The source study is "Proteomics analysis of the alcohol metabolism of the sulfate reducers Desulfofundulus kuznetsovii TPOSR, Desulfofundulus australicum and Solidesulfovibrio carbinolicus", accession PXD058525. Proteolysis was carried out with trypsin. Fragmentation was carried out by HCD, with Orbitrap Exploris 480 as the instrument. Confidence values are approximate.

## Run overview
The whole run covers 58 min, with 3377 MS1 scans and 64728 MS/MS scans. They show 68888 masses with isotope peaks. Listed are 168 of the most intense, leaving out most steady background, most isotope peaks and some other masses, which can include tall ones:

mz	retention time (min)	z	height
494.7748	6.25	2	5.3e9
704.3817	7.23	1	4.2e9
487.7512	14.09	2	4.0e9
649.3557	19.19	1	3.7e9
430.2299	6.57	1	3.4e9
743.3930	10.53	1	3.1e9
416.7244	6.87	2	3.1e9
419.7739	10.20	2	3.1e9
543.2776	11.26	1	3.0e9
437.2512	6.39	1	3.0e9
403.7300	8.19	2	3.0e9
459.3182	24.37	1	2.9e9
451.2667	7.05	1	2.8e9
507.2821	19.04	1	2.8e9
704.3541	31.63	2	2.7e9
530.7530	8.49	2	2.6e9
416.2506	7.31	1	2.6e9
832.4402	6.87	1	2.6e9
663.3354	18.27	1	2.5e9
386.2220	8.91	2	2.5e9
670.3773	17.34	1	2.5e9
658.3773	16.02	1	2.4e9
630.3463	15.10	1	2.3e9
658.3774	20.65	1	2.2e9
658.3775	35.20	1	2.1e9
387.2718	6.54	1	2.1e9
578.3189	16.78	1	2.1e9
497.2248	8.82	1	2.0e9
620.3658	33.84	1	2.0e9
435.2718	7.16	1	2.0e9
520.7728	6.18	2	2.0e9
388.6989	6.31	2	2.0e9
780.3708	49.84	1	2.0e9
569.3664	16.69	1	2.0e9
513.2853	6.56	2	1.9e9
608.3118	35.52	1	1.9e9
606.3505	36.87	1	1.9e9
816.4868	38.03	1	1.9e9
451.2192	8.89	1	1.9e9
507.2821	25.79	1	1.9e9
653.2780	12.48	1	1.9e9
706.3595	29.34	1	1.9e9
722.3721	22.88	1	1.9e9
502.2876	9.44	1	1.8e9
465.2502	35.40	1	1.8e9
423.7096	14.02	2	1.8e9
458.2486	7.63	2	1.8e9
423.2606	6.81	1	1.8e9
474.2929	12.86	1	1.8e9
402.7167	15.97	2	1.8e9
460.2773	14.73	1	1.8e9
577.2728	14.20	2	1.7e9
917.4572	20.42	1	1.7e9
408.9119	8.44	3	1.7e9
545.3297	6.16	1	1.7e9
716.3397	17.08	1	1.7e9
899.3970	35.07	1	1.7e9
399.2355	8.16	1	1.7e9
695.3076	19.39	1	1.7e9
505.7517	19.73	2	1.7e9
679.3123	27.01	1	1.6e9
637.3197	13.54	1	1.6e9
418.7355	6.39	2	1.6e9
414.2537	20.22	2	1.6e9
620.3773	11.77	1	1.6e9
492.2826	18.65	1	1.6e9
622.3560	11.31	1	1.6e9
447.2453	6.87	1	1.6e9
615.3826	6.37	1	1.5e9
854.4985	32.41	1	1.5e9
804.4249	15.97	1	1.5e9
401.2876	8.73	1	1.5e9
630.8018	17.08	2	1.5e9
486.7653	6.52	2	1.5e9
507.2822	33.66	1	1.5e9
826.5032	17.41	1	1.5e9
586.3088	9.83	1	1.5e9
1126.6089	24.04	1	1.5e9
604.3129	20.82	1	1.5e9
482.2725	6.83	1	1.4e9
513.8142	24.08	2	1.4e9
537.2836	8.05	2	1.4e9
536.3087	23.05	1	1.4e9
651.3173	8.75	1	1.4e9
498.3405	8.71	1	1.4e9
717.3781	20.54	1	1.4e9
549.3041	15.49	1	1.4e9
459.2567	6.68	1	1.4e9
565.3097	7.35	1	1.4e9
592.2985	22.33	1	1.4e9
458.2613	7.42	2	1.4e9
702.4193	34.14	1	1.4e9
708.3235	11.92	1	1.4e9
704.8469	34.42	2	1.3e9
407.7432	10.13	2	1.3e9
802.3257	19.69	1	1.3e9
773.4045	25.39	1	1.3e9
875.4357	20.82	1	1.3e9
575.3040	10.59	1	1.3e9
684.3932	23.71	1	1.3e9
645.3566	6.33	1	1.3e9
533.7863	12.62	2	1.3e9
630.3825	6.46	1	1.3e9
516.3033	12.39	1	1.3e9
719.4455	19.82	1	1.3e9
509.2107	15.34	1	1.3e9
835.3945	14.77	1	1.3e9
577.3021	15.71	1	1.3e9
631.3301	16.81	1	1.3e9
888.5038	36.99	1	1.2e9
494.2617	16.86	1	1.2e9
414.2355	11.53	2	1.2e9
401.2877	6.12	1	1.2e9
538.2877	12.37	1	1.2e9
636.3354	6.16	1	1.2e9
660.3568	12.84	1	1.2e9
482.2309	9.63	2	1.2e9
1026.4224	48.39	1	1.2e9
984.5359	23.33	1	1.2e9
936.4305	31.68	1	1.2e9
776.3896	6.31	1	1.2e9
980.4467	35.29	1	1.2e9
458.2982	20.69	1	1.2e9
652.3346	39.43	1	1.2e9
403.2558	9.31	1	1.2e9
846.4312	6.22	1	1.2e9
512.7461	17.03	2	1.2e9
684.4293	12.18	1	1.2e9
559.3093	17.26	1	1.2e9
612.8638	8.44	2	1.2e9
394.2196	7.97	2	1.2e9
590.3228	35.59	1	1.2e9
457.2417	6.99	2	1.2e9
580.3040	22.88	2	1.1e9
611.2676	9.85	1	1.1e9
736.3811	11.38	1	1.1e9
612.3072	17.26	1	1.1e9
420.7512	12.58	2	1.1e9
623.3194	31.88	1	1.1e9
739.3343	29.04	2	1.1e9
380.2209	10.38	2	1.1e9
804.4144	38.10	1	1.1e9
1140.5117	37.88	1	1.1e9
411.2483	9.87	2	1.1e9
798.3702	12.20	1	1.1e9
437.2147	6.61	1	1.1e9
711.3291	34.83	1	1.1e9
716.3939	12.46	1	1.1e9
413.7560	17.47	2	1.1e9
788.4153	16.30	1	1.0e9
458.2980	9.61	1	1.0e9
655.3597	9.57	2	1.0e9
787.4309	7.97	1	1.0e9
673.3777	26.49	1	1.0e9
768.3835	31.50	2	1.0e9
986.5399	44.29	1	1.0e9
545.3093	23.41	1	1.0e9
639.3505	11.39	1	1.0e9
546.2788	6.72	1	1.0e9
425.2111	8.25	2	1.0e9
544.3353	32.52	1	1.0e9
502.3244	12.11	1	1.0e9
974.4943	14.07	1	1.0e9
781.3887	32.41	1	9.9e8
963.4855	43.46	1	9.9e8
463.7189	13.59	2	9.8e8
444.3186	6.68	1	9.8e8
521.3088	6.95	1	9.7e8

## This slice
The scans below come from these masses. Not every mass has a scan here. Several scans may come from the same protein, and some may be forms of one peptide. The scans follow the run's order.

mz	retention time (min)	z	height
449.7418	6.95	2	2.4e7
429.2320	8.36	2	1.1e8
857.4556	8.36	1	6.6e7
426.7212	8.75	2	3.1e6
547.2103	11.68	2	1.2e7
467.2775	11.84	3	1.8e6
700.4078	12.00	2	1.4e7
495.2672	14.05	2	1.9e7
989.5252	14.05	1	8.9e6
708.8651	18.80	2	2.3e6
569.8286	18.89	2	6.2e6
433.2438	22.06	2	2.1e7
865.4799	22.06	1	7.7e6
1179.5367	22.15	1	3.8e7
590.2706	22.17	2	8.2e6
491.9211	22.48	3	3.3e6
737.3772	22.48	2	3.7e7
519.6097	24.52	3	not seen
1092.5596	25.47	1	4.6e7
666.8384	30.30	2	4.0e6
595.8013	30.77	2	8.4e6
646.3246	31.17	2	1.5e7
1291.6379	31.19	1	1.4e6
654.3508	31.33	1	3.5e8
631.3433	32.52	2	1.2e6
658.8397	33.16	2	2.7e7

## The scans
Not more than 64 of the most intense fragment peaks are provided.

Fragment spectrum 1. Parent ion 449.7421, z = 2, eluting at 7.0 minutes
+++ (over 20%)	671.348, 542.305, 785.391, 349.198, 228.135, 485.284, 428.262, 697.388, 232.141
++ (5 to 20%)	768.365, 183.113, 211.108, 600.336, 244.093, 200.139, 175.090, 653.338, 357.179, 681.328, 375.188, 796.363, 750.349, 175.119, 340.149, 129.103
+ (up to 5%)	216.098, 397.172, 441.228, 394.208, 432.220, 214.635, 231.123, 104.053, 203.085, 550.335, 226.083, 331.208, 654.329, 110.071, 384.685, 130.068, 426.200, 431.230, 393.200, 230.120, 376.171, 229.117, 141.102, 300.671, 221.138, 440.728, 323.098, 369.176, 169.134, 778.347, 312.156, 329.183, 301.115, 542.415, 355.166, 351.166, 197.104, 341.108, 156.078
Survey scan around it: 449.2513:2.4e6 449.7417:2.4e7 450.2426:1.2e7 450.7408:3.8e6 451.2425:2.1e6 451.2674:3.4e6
Fragment matches: y1 = 175.119; a2 = 200.139; b2-NH3 = 211.108; y4++ = 214.635; NE-CO internal = 216.098; NE-H2O internal = 226.083; b2 = 228.135; y2 = 232.141; NE internal = 244.093; NEG internal = 301.115; a3 = 329.183; y3 = 331.208; b3-NH3 = 340.149; b3 = 357.179; y8-NH3++ = 384.685; y8++ = 393.200; b4-NH3 = 397.172; y4 = 428.262; p-NH3++ = 441.228; y5 = 485.284; y6 = 542.305; y7-H2O = 653.338; y7 = 671.348; y8-NH3 = 768.365; y8 = 785.391
Peptide call: LNEGGPVGR [confident, 99%]

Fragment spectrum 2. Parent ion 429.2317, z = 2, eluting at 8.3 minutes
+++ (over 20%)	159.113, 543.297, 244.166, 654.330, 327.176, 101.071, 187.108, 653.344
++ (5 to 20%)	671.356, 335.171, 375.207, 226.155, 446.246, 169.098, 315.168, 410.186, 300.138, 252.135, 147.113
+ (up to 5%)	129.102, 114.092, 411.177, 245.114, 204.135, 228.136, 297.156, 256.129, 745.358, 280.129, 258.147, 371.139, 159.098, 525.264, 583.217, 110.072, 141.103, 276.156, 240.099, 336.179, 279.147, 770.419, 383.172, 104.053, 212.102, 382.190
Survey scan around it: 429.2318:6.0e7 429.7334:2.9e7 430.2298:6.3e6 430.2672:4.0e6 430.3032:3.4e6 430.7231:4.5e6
Fragment matches: immonium Q = 101.071; immonium M = 104.053; y1-H2O = 129.102; y1 = 147.113; a2 = 159.113; b2-H2O = 169.098; b2 = 187.108; y2-H2O = 226.155; VQ internal = 228.136; y2 = 244.166; b3-H2O = 297.156; PAM internal = 300.138; b3 = 315.168; y6++ = 336.179; y3 = 375.207; y4 = 446.246; y5 = 543.297; y6-NH3 = 654.330; y6 = 671.356; y7 = 770.419
Peptide call: SVQPAMPK [confident, 99%]

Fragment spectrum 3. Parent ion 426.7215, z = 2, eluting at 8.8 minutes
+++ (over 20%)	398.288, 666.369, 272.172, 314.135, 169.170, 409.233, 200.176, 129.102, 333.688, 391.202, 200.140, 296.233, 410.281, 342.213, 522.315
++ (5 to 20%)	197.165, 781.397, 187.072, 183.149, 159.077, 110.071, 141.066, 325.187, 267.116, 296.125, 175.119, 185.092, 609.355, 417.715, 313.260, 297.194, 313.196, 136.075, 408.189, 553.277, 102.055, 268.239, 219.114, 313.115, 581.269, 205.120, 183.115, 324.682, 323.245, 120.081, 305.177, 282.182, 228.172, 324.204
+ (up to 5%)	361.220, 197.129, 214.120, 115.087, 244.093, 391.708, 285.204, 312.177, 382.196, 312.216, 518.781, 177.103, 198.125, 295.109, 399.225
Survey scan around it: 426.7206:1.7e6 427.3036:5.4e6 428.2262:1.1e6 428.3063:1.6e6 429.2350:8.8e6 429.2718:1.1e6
Fragment matches: immonium H = 110.071; a2 = 159.077; y1 = 175.119; b2 = 187.072; b3 = 244.093; y2 = 272.172; y5++ = 305.177; b4-H2O = 313.115; y6-H2O++ = 324.682; y6++ = 333.688; y7-H2O++ = 382.196; y7++ = 391.202; y3 = 409.233; p-H2O++ = 417.715; y4 = 522.315; a6 = 553.277; b6 = 581.269; y6 = 666.369; y7 = 781.397
Peptide call: ADGSLHPR [confident, 99%]

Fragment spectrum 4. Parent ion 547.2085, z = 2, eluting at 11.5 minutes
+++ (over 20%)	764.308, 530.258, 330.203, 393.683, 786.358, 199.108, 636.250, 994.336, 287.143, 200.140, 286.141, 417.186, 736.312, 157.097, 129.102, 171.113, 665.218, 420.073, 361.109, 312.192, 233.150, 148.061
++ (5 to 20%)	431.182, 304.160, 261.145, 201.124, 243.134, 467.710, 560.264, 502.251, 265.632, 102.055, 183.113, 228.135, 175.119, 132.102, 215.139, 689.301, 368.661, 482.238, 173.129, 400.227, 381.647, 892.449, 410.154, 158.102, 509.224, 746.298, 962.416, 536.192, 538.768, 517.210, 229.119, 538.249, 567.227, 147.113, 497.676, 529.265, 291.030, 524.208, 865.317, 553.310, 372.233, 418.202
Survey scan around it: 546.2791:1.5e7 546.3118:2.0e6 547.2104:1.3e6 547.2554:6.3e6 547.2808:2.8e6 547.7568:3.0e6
Fragment matches: -
Peptide call: no peptide assigned

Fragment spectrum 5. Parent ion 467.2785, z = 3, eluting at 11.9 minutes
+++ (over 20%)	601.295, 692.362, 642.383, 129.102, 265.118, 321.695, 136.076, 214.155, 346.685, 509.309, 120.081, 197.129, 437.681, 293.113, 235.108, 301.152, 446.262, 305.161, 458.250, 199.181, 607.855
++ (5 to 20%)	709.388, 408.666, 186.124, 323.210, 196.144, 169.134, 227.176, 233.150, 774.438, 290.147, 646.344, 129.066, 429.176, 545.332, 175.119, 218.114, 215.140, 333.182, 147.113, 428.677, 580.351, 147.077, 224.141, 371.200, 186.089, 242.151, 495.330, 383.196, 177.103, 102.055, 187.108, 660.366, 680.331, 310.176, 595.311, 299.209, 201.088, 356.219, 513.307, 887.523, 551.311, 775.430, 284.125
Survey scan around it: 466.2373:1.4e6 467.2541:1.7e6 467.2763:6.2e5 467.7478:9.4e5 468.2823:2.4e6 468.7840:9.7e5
Fragment matches: immonium E = 102.055; y1-H2O = 129.102; y1 = 147.113; b2 = 186.124; b3 = 299.209; b5 = 513.307; y9++ = 551.311; y10++ = 607.855; y5 = 646.344; y6 = 774.438; y7 = 887.523
Peptide call: GKLDVIKEEQIK [probable, 90%]

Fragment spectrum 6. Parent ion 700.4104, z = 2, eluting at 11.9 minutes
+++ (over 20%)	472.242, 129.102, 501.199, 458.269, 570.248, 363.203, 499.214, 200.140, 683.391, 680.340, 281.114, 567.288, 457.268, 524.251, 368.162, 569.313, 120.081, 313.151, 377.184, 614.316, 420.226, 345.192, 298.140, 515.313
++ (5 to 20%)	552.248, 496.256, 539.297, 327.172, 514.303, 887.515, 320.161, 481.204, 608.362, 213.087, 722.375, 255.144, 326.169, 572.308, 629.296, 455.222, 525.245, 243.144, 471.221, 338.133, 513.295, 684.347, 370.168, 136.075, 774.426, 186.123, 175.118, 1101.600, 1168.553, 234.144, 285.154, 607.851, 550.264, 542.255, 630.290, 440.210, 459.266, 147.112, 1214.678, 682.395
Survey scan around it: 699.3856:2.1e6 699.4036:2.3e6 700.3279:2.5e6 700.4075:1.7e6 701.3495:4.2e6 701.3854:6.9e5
Same neutral mass as scan 5, at another charge and at about the same time. The peaks in common include scan 5's b2, b5, y1, y6, y7 and y10++.
Fragment matches: y1-H2O = 129.102; y1 = 147.112; b2 = 186.123; b5 = 513.295; y10++ = 607.851; b6-H2O = 608.362; y5-NH3 = 629.296; y6 = 774.426; y7 = 887.515; y9 = 1101.600; y10 = 1214.678
Peptide call: GKLDVIKEEQIK [probable, 90%]

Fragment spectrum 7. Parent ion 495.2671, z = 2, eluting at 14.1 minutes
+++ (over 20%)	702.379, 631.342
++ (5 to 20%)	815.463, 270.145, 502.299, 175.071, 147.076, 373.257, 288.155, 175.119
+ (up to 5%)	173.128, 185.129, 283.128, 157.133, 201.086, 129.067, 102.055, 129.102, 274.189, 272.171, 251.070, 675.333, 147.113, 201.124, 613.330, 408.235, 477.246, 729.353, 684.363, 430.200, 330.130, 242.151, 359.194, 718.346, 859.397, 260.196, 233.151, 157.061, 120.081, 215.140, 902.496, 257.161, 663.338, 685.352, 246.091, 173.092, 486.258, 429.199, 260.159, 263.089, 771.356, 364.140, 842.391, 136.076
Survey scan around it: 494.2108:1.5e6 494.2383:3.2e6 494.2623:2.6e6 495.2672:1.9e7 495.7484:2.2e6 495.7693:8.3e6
Fragment matches: immonium E = 102.055; a2 = 147.076; b2-H2O = 157.061; IA-CO internal = 157.133; AE-CO internal = 173.092; SI-CO internal = 173.128; b2 = 175.071; y1 = 175.119; IA internal = 185.129; AE internal = 201.086; SI internal = 201.124; y2-NH3 = 257.161; a3 = 260.159; b3-H2O = 270.145; y2 = 274.189; b3 = 288.155; AEE internal = 330.130; b4 = 359.194; y3 = 373.257; y7++ = 408.235; AEEV internal = 429.199; p-H2O++ = 486.258; y4 = 502.299; y5-H2O = 613.330; y5 = 631.342; y6-H2O = 684.363; y6-NH3 = 685.352; y6 = 702.379; y7 = 815.463; y8 = 902.496
Peptide call: SSIAEEVVR [confident, 99%]

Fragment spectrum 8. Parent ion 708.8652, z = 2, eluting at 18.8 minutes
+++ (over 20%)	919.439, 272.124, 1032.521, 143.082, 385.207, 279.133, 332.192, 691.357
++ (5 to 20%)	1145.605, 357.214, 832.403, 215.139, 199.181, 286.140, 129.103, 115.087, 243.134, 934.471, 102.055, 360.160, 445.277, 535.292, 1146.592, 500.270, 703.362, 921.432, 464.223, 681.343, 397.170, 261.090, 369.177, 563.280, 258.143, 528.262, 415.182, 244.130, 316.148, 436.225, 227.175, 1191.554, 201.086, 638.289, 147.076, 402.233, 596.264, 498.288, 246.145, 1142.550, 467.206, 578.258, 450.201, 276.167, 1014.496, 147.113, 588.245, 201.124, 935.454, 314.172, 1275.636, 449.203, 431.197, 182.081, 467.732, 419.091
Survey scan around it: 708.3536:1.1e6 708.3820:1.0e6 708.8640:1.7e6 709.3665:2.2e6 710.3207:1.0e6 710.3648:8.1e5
Fragment matches: immonium E = 102.055; a2 = 115.087; y1-H2O = 129.103; b2 = 143.082; y1 = 147.113; II-CO internal = 199.181; AE internal = 201.086; IS internal = 201.124; EI-CO internal = 215.139; II internal = 227.175; EI internal = 243.134; a3 = 244.130; y2-NH3 = 258.143; b3 = 272.124; AEI internal = 314.172; a4 = 357.214; b4 = 385.207; b5 = 498.288; y4-NH3 = 500.270; y7 = 832.403; y8 = 919.439; y9 = 1032.521; b11 = 1142.550; y10 = 1145.605
Peptide call: AAEIISGEELEQK [confident, 99%]

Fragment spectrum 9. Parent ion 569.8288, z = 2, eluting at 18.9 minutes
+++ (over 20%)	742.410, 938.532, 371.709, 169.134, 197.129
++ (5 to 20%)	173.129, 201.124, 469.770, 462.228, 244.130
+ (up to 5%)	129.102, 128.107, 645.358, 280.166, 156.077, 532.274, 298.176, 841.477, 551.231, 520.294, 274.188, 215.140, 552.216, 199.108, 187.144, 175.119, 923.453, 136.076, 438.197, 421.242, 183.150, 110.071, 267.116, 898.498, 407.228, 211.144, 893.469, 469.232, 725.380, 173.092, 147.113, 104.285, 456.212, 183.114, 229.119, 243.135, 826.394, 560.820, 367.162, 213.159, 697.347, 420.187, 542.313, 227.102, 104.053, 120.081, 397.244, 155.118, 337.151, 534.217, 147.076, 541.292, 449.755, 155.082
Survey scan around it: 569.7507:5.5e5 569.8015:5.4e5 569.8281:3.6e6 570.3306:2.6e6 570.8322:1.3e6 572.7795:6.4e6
Fragment matches: PV-CO internal = 169.134; a2 = 173.129; y1 = 175.119; b2-H2O = 183.114; PL-CO internal = 183.150; PV internal = 197.129; TP internal = 199.108; b2 = 201.124; PL internal = 211.144; LE-CO internal = 215.140; EV internal = 229.119; LE internal = 243.135; y2 = 274.188; b3-H2O = 280.166; b3 = 298.176; y6++ = 371.709; b4 = 397.244; y7++ = 421.242; PLEE internal = 469.232; y8++ = 469.770; y9++ = 520.294; y4 = 532.274; p-H2O++ = 560.820; y5 = 645.358; y6-NH3 = 725.380; y6 = 742.410; y7 = 841.477; y8 = 938.532
Peptide call: VTPVPLEEVR [confident, 99%]

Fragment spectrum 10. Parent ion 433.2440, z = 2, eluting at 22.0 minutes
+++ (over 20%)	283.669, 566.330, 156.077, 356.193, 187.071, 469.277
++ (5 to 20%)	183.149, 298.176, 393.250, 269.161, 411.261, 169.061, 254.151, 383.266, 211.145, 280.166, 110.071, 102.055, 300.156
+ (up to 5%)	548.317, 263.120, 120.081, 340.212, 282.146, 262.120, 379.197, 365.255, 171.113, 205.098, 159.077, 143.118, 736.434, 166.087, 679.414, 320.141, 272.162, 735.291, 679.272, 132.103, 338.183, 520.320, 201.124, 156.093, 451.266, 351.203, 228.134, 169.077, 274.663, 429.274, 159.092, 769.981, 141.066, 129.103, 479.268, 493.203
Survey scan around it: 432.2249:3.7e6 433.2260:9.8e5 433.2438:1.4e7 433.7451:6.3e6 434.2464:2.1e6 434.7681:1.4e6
Fragment matches: a1 = 102.055; immonium H = 110.071; GL-CO internal = 143.118; y1 = 156.077; a2 = 159.077; b2-H2O = 169.061; GL internal = 171.113; LP-CO internal = 183.149; b2 = 187.071; IS internal = 201.124; LP internal = 211.145; y2 = 269.161; a3 = 272.162; y5-H2O++ = 274.663; PIS-H2O internal = 280.166; b3-H2O = 282.146; y5++ = 283.669; PIS internal = 298.176; b3 = 300.156; y3-H2O = 338.183; y6++ = 340.212; y3 = 356.193; b4-H2O = 379.197; LPIS internal = 411.261; y4-H2O = 451.266; y4 = 469.277; y5-H2O = 548.317; y5 = 566.330; y6 = 679.414; y7 = 736.434
Peptide call: EGLPISIH [confident, 99%]

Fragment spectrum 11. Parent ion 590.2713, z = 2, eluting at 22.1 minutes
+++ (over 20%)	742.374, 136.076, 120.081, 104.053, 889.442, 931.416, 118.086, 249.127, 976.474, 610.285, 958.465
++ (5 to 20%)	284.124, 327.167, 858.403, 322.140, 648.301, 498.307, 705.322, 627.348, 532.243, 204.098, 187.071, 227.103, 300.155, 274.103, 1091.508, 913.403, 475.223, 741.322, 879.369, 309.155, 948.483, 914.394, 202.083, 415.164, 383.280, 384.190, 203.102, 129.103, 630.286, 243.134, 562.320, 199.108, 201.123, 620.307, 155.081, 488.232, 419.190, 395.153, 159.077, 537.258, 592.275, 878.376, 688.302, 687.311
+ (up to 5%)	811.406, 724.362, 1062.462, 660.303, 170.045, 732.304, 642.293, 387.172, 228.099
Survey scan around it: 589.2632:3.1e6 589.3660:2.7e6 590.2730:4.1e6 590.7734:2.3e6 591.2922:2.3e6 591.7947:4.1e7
Fragment matches: immonium M = 104.053; y1 = 118.086; immonium Y = 136.076; b2 = 159.077; y2 = 249.127; GPE internal = 284.124; PTQ-H2O internal = 309.155; b3 = 322.140; PTQ internal = 327.167; PTQG internal = 384.190; GPEM internal = 415.164; b4 = 419.190; y4 = 475.223; y5 = 532.243; PTQGPE internal = 610.285; a6 = 620.307; b6-H2O = 630.286; y6-H2O = 642.293; b6 = 648.301; y6 = 660.303; b7-H2O = 687.311; b7 = 705.322; y8 = 858.403; b9-H2O = 913.403; b9-NH3 = 914.394; b9 = 931.416; b10 = 1062.462
Peptide call: TGYPTQGPEMV [confident, 99%]

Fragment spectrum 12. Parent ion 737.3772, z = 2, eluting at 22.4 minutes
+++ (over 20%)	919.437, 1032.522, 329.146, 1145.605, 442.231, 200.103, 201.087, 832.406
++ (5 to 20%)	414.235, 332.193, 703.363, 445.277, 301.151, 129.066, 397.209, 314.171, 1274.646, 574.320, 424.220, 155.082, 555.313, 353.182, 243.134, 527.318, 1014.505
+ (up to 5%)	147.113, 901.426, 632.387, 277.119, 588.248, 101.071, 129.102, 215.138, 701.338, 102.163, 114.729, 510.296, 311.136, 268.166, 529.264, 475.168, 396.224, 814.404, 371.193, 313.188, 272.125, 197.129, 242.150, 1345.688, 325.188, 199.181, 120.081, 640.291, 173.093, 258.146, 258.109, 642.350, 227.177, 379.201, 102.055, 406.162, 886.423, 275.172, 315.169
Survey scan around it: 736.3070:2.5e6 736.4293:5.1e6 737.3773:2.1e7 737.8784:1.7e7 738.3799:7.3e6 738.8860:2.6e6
Relative to scan 8, the neutral mass is about 57.02 Da heavier. The peaks in common include that scan's y1, y7, y8, y9 and y10. Shifted by that mass: that scan's b2 to 200.103 (b3 here), b3 to 329.146 (b4 here), b4 to 442.231 (b5 here), b5 to 555.313 (b6 here).
Fragment matches: a2 = 101.071; immonium E = 102.055; b2 = 129.066; y1-H2O = 129.102; y1 = 147.113; AE-CO internal = 173.093; II-CO internal = 199.181; b3 = 200.103; AE internal = 201.087; EI-CO internal = 215.138; II internal = 227.177; EI internal = 243.134; EQ internal = 258.109; y2-NH3 = 258.146; AAE internal = 272.125; y2 = 275.172; a4 = 301.151; b4-H2O = 311.136; AEI internal = 314.171; b4 = 329.146; LEQ-H2O internal = 353.182; LEQ internal = 371.193; a5 = 414.235; b5-H2O = 424.220; b5 = 442.231; a6 = 527.318; b6 = 555.313; b7 = 642.350; y7 = 832.406; y8-H2O = 901.426; y8 = 919.437; y9-H2O = 1014.505; y9 = 1032.522; y10 = 1145.605; y11 = 1274.646; y12 = 1345.688
Peptide call: GAAEIISGEELEQK [confident, 98%]

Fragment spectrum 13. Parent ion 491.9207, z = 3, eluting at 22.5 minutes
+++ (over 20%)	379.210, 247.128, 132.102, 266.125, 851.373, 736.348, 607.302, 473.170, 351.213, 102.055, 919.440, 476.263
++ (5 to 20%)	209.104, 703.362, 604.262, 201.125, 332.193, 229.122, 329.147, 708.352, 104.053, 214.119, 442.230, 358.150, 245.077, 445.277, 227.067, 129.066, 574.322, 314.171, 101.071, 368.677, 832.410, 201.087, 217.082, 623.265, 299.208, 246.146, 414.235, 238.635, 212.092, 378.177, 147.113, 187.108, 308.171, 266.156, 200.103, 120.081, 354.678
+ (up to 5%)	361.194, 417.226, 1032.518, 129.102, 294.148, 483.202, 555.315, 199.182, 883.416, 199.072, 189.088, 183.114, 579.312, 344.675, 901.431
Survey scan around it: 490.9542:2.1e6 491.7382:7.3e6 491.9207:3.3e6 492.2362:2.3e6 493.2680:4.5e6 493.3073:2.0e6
Same neutral mass as scan 12, in a different charge state and at about the same time. The peaks in common include that scan's b3, b4, b5, b6, y1, y7, y8 and y9.
Fragment matches: a2 = 101.071; immonium E = 102.055; b2 = 129.066; y1-H2O = 129.102; y1 = 147.113; b3 = 200.103; b4 = 329.147; a5 = 414.235; b5 = 442.230; b6 = 555.315; y7 = 832.410; y8-H2O = 901.431; y8 = 919.440; y9 = 1032.518
Peptide call: GAAEIISGEELEQK [probable, 90%]

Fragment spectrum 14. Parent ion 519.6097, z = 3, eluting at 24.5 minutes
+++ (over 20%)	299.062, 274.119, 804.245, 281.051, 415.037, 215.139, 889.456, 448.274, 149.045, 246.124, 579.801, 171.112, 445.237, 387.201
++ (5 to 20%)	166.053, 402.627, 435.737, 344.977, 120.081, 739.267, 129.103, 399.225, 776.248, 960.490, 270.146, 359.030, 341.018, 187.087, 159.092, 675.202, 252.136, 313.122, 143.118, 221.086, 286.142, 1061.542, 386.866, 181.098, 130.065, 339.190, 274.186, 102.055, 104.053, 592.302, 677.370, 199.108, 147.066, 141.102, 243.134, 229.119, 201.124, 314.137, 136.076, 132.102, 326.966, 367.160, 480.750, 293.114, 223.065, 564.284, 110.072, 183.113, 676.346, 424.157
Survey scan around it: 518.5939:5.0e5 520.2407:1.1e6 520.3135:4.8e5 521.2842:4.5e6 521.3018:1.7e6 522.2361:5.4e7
Fragment matches: y1-H2O = 102.055; immonium H = 110.072; a2 = 143.118; b2 = 171.112; y6++ = 339.190; b4 = 399.225; y8++ = 445.237; y9++ = 480.750; y5 = 564.284; y11++ = 579.801; y6 = 677.370; y8 = 889.456; y9 = 960.490; y10 = 1061.542
Peptide call: LGLDPTAPDIHLGHT [confident, 99%]

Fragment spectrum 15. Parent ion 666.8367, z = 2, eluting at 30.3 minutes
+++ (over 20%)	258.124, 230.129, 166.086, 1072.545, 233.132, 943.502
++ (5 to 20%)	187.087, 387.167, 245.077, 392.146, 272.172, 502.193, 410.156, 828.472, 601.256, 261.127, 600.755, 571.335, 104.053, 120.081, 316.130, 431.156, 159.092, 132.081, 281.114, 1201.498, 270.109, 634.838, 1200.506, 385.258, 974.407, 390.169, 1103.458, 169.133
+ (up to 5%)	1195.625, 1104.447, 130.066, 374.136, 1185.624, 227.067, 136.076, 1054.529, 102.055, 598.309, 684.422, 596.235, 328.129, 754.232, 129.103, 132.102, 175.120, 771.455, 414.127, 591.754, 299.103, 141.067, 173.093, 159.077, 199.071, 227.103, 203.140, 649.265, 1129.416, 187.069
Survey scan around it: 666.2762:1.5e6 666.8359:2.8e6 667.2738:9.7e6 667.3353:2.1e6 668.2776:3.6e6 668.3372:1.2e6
Fragment matches: immonium E = 102.055; immonium M = 104.053; immonium W = 159.092; y1 = 175.120; a2 = 233.132; b2 = 261.127; y2 = 272.172; y3 = 385.258; b3 = 390.169; y4 = 571.335; p-CH4SO++ = 634.838; y5 = 684.422; y6 = 771.455; y7 = 828.472; y8 = 943.502; y9-H2O = 1054.529; y9 = 1072.545; y10 = 1185.624
Peptide call: M[Oxidation]LEDGSIWLPR [confident, 99%]

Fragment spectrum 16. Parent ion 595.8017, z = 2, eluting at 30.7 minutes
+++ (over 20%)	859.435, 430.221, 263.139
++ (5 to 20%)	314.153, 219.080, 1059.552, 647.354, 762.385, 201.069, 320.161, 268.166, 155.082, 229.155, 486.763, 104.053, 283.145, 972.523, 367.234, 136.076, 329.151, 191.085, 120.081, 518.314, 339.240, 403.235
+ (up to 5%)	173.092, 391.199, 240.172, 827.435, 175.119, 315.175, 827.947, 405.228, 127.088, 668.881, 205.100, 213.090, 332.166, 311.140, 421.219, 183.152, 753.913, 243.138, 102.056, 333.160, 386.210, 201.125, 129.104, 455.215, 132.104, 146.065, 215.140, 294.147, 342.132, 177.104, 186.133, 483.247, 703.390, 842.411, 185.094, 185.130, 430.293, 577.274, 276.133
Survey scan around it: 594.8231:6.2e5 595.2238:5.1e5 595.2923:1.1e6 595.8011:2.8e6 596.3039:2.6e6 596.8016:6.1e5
Fragment matches: immonium E = 102.056; immonium M = 104.053; y1 = 175.119; a2 = 191.085; b2-H2O = 201.069; SL internal = 201.125; b2 = 219.080; b3-H2O = 314.153; y5-H2O++ = 315.175; b3 = 332.166; PDE internal = 342.132; y3 = 405.228; y7-H2O++ = 421.219; y7++ = 430.221; LPDE internal = 455.215; y8++ = 486.763; y4 = 518.314; y5 = 647.354; y6 = 762.385; y7-NH3 = 842.411; y7 = 859.435; y8 = 972.523; y9 = 1059.552
Peptide call: MSLPDELMVR [confident, 99%]

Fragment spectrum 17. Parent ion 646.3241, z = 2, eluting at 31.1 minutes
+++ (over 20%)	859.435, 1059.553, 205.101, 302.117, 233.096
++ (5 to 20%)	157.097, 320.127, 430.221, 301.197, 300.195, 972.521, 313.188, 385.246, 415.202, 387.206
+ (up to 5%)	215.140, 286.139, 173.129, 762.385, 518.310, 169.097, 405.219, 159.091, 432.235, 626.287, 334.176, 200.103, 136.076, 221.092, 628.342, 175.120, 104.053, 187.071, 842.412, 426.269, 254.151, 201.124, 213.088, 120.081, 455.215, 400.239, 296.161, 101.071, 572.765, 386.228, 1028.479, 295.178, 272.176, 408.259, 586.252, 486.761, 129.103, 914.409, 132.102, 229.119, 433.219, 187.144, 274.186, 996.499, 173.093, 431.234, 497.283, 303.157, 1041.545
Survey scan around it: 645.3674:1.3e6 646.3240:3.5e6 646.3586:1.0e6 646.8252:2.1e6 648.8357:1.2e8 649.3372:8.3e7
Relative to scan 16, the neutral mass is about 101.04 Da heavier. Shared peaks include scan 16's y1, y4, y6, y7, y7++, y8, y8++ and y9. Moved by the same mass: scan 16's b2 to 320.127 (b3 here), b3 to 433.219 (b4 here).
Fragment matches: immonium M = 104.053; SL-CO internal = 173.129; y1 = 175.120; SL internal = 201.124; a2 = 205.101; PD internal = 213.088; b2 = 233.096; y2 = 274.186; b3-H2O = 302.117; b3 = 320.127; a4 = 405.219; b4-H2O = 415.202; y7++ = 430.221; b4 = 433.219; LPDE internal = 455.215; y8++ = 486.761; y4 = 518.310; PDELM internal = 586.252; y6 = 762.385; y7-NH3 = 842.412; y7 = 859.435; y8 = 972.521; y9-H2O = 1041.545; y9 = 1059.553
Peptide call: TMSLPDELMVR [confident, 99%]

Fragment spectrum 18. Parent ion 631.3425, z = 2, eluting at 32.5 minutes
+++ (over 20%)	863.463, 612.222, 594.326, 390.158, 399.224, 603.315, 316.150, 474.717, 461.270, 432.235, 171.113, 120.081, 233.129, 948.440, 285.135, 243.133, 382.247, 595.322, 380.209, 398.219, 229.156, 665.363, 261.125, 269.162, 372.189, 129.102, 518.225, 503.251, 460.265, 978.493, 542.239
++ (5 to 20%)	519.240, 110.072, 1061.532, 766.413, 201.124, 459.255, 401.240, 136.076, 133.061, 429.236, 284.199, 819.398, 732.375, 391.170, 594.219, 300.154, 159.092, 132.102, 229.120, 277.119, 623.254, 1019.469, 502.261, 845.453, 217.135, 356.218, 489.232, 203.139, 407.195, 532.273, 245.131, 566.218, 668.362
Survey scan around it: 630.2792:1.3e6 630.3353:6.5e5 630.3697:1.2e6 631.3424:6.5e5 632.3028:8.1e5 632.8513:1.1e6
Relative to scan 14, the neutral mass is about 295.14 Da lighter. Recurring here: scan 14's b2 and b4. Shifted by that mass, divided by the ion's charge: that scan's y8 to 594.326 (y5 here), y9 to 665.363 (y6 here), y10 to 766.413 (y7 here), y11++ to 432.235 (y8++ here).
Fragment matches: immonium H = 110.072; y1 = 132.102; b2 = 171.113; y2 = 269.162; b3 = 284.199; y3 = 382.247; b4 = 399.224; y8++ = 432.235; y5 = 594.326; y6 = 665.363; b7 = 668.362; y7 = 766.413; y8-H2O = 845.453; y8 = 863.463; y9 = 978.493
Peptide call: LGLDPTAPDIHL [confident, 99%]

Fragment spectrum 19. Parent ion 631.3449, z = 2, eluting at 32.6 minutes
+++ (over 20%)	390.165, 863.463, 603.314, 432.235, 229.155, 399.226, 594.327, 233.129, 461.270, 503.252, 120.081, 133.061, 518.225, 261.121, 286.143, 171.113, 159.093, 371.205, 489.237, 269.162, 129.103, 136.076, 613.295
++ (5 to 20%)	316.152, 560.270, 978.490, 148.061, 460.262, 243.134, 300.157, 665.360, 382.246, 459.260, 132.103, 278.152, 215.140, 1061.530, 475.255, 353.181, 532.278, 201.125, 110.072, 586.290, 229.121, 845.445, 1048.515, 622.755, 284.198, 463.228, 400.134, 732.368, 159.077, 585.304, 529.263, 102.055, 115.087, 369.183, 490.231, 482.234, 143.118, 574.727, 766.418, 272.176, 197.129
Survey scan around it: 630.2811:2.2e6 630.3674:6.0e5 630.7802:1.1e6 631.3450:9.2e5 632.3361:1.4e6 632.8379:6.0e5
The same precursor as scan 18 and at about the same time. Shared peaks include that scan's y2, y3, y5, y6, y7, y8, y8++ and y9.
Fragment matches: immonium H = 110.072; y1 = 132.103; a2 = 143.118; b2 = 171.113; y2 = 269.162; b3 = 284.198; GLD internal = 286.143; y3 = 382.246; b4 = 399.226; y8++ = 432.235; PDIH internal = 463.228; y5 = 594.327; y6 = 665.360; y7 = 766.418; y8-H2O = 845.445; y8 = 863.463; y9 = 978.490
Peptide call: LGLDPTAPDIHL [confident, 99%]

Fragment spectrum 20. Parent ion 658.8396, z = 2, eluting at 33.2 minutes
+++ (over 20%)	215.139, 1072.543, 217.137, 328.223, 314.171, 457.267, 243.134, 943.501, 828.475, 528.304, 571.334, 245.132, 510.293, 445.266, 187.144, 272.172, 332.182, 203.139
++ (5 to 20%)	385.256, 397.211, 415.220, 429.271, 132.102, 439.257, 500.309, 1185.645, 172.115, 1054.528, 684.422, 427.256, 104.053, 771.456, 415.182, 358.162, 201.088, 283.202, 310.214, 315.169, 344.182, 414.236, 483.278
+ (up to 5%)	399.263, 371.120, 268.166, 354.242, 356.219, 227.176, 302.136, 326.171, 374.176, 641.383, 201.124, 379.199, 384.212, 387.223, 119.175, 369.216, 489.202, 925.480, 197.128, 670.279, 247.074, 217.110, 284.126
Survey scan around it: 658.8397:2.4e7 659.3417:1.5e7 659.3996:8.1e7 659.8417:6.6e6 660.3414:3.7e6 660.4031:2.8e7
Compared with scan 15, this peptide measures about 15.99 Da lighter. The peaks in common include scan 15's y2, y3, y4, y5, y6, y7, y8 and y9. Moved by the same mass: scan 15's b2 to 245.132, b3 to 374.176.
Fragment matches: immonium M = 104.053; a2 = 217.137; b2 = 245.132; y2 = 272.172; LED internal = 358.162; b3 = 374.176; y3 = 385.256; LEDG internal = 415.182; b4 = 489.202; y4 = 571.334; y5 = 684.422; y6 = 771.456; y7 = 828.475; y8 = 943.501; y9-H2O = 1054.528; y9 = 1072.543
Peptide call: MLEDGSIWLPR [confident, 99%]

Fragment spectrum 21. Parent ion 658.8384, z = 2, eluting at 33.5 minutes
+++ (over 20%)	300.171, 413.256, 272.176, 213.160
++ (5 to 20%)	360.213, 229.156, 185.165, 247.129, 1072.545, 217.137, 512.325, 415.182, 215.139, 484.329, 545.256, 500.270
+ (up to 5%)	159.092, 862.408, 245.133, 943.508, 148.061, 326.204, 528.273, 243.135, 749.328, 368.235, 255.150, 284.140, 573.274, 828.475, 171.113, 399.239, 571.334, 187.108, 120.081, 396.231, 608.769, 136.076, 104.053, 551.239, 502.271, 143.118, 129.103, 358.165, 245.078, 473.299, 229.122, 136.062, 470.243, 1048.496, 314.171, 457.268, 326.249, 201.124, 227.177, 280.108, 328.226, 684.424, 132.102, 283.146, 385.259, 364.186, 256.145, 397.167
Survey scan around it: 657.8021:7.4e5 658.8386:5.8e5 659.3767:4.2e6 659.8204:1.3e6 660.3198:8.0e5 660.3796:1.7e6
Same precursor as scan 20 and at about the same time. Recurring here: scan 20's b2, y2, y3, y4, y5, y7, y8 and y9.
Fragment matches: immonium M = 104.053; immonium W = 159.092; a2 = 217.137; b2 = 245.133; y2-NH3 = 255.150; y2 = 272.176; LED internal = 358.165; y3-NH3 = 368.235; y3 = 385.259; IWL internal = 413.256; LEDG internal = 415.182; y9-NH3++ = 528.273; y4 = 571.334; y5 = 684.424; y7 = 828.475; y8 = 943.508; y9 = 1072.545
Peptide call: MLEDGSIWLPR [confident, 99%]

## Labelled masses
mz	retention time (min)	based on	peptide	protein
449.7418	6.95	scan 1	LNEGGPVGR	TIGR00255 family protein (A0A1M6BQM2)
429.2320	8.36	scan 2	SVQPAMPK	2-oxoglutarate ferredoxin oxidoreductase subunit beta (A0A1M6HU90)
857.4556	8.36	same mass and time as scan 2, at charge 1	SVQPAMPK	2-oxoglutarate ferredoxin oxidoreductase subunit beta (A0A1M6HU90)
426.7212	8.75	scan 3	ADGSLHPR	tyrS
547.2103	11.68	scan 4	unlabelled	-
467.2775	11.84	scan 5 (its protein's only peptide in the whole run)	GKLDVIKEEQIK	Twitching motility protein PilT (A0A1M4YCI7) (rests on one peptide)
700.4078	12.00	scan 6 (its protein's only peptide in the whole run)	GKLDVIKEEQIK	Twitching motility protein PilT (A0A1M4YCI7) (rests on one peptide)
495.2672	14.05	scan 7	SSIAEEVVR	TIGR00255 family protein (A0A1M6BQM2)
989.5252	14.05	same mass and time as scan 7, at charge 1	SSIAEEVVR	TIGR00255 family protein (A0A1M6BQM2)
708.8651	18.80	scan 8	AAEIISGEELEQK	tyrS
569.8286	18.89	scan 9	VTPVPLEEVR	tyrS
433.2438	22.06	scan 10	EGLPISIH	tyrS
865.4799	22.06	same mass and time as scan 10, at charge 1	EGLPISIH	tyrS
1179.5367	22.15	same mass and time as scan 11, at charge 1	TGYPTQGPEMV	2-oxoglutarate ferredoxin oxidoreductase subunit beta (A0A1M6HU90)
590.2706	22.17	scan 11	TGYPTQGPEMV	2-oxoglutarate ferredoxin oxidoreductase subunit beta (A0A1M6HU90)
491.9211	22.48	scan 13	GAAEIISGEELEQK	tyrS
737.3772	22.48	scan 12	GAAEIISGEELEQK	tyrS
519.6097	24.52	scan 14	LGLDPTAPDIHLGHT	tyrS
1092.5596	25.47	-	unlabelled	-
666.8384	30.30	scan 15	M[Oxidation]LEDGSIWLPR	tyrS
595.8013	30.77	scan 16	MSLPDELMVR	tyrS
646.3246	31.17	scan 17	TMSLPDELMVR	tyrS
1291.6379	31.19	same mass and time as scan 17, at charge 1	TMSLPDELMVR	tyrS
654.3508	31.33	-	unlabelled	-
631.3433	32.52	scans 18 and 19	LGLDPTAPDIHL	tyrS
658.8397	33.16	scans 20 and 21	MLEDGSIWLPR	tyrS

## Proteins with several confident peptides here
- Scans 1 and 7: 2 peptides of TIGR00255 family protein (SAMN02745219_00478, A0A1M6BQM2, Desulfofundulus thermosubterraneus). These scans cover residues 217-225 and 237-245 of its 292 residues.
- Scans 2 and 11: 2 peptides of 2-oxoglutarate ferredoxin oxidoreductase subunit beta (SAMN02745219_02101, A0A1M6HU90, Desulfofundulus thermosubterraneus). These scans cover residues 2-9 and 156-166 of its 254 residues.
- Scans 3, 8, 9, 10, 12, 13, 14, 15, 16, 17, 18, 19, 20 and 21: 10 peptides of Tyrosine--tRNA ligase (tyrS, A0A1M5BXM4, Desulfofundulus australicus). These scans cover residues 14-27, 42-56, 162-169, 252-262, 267-276, 283-290 and 339-349 of its 406 residues.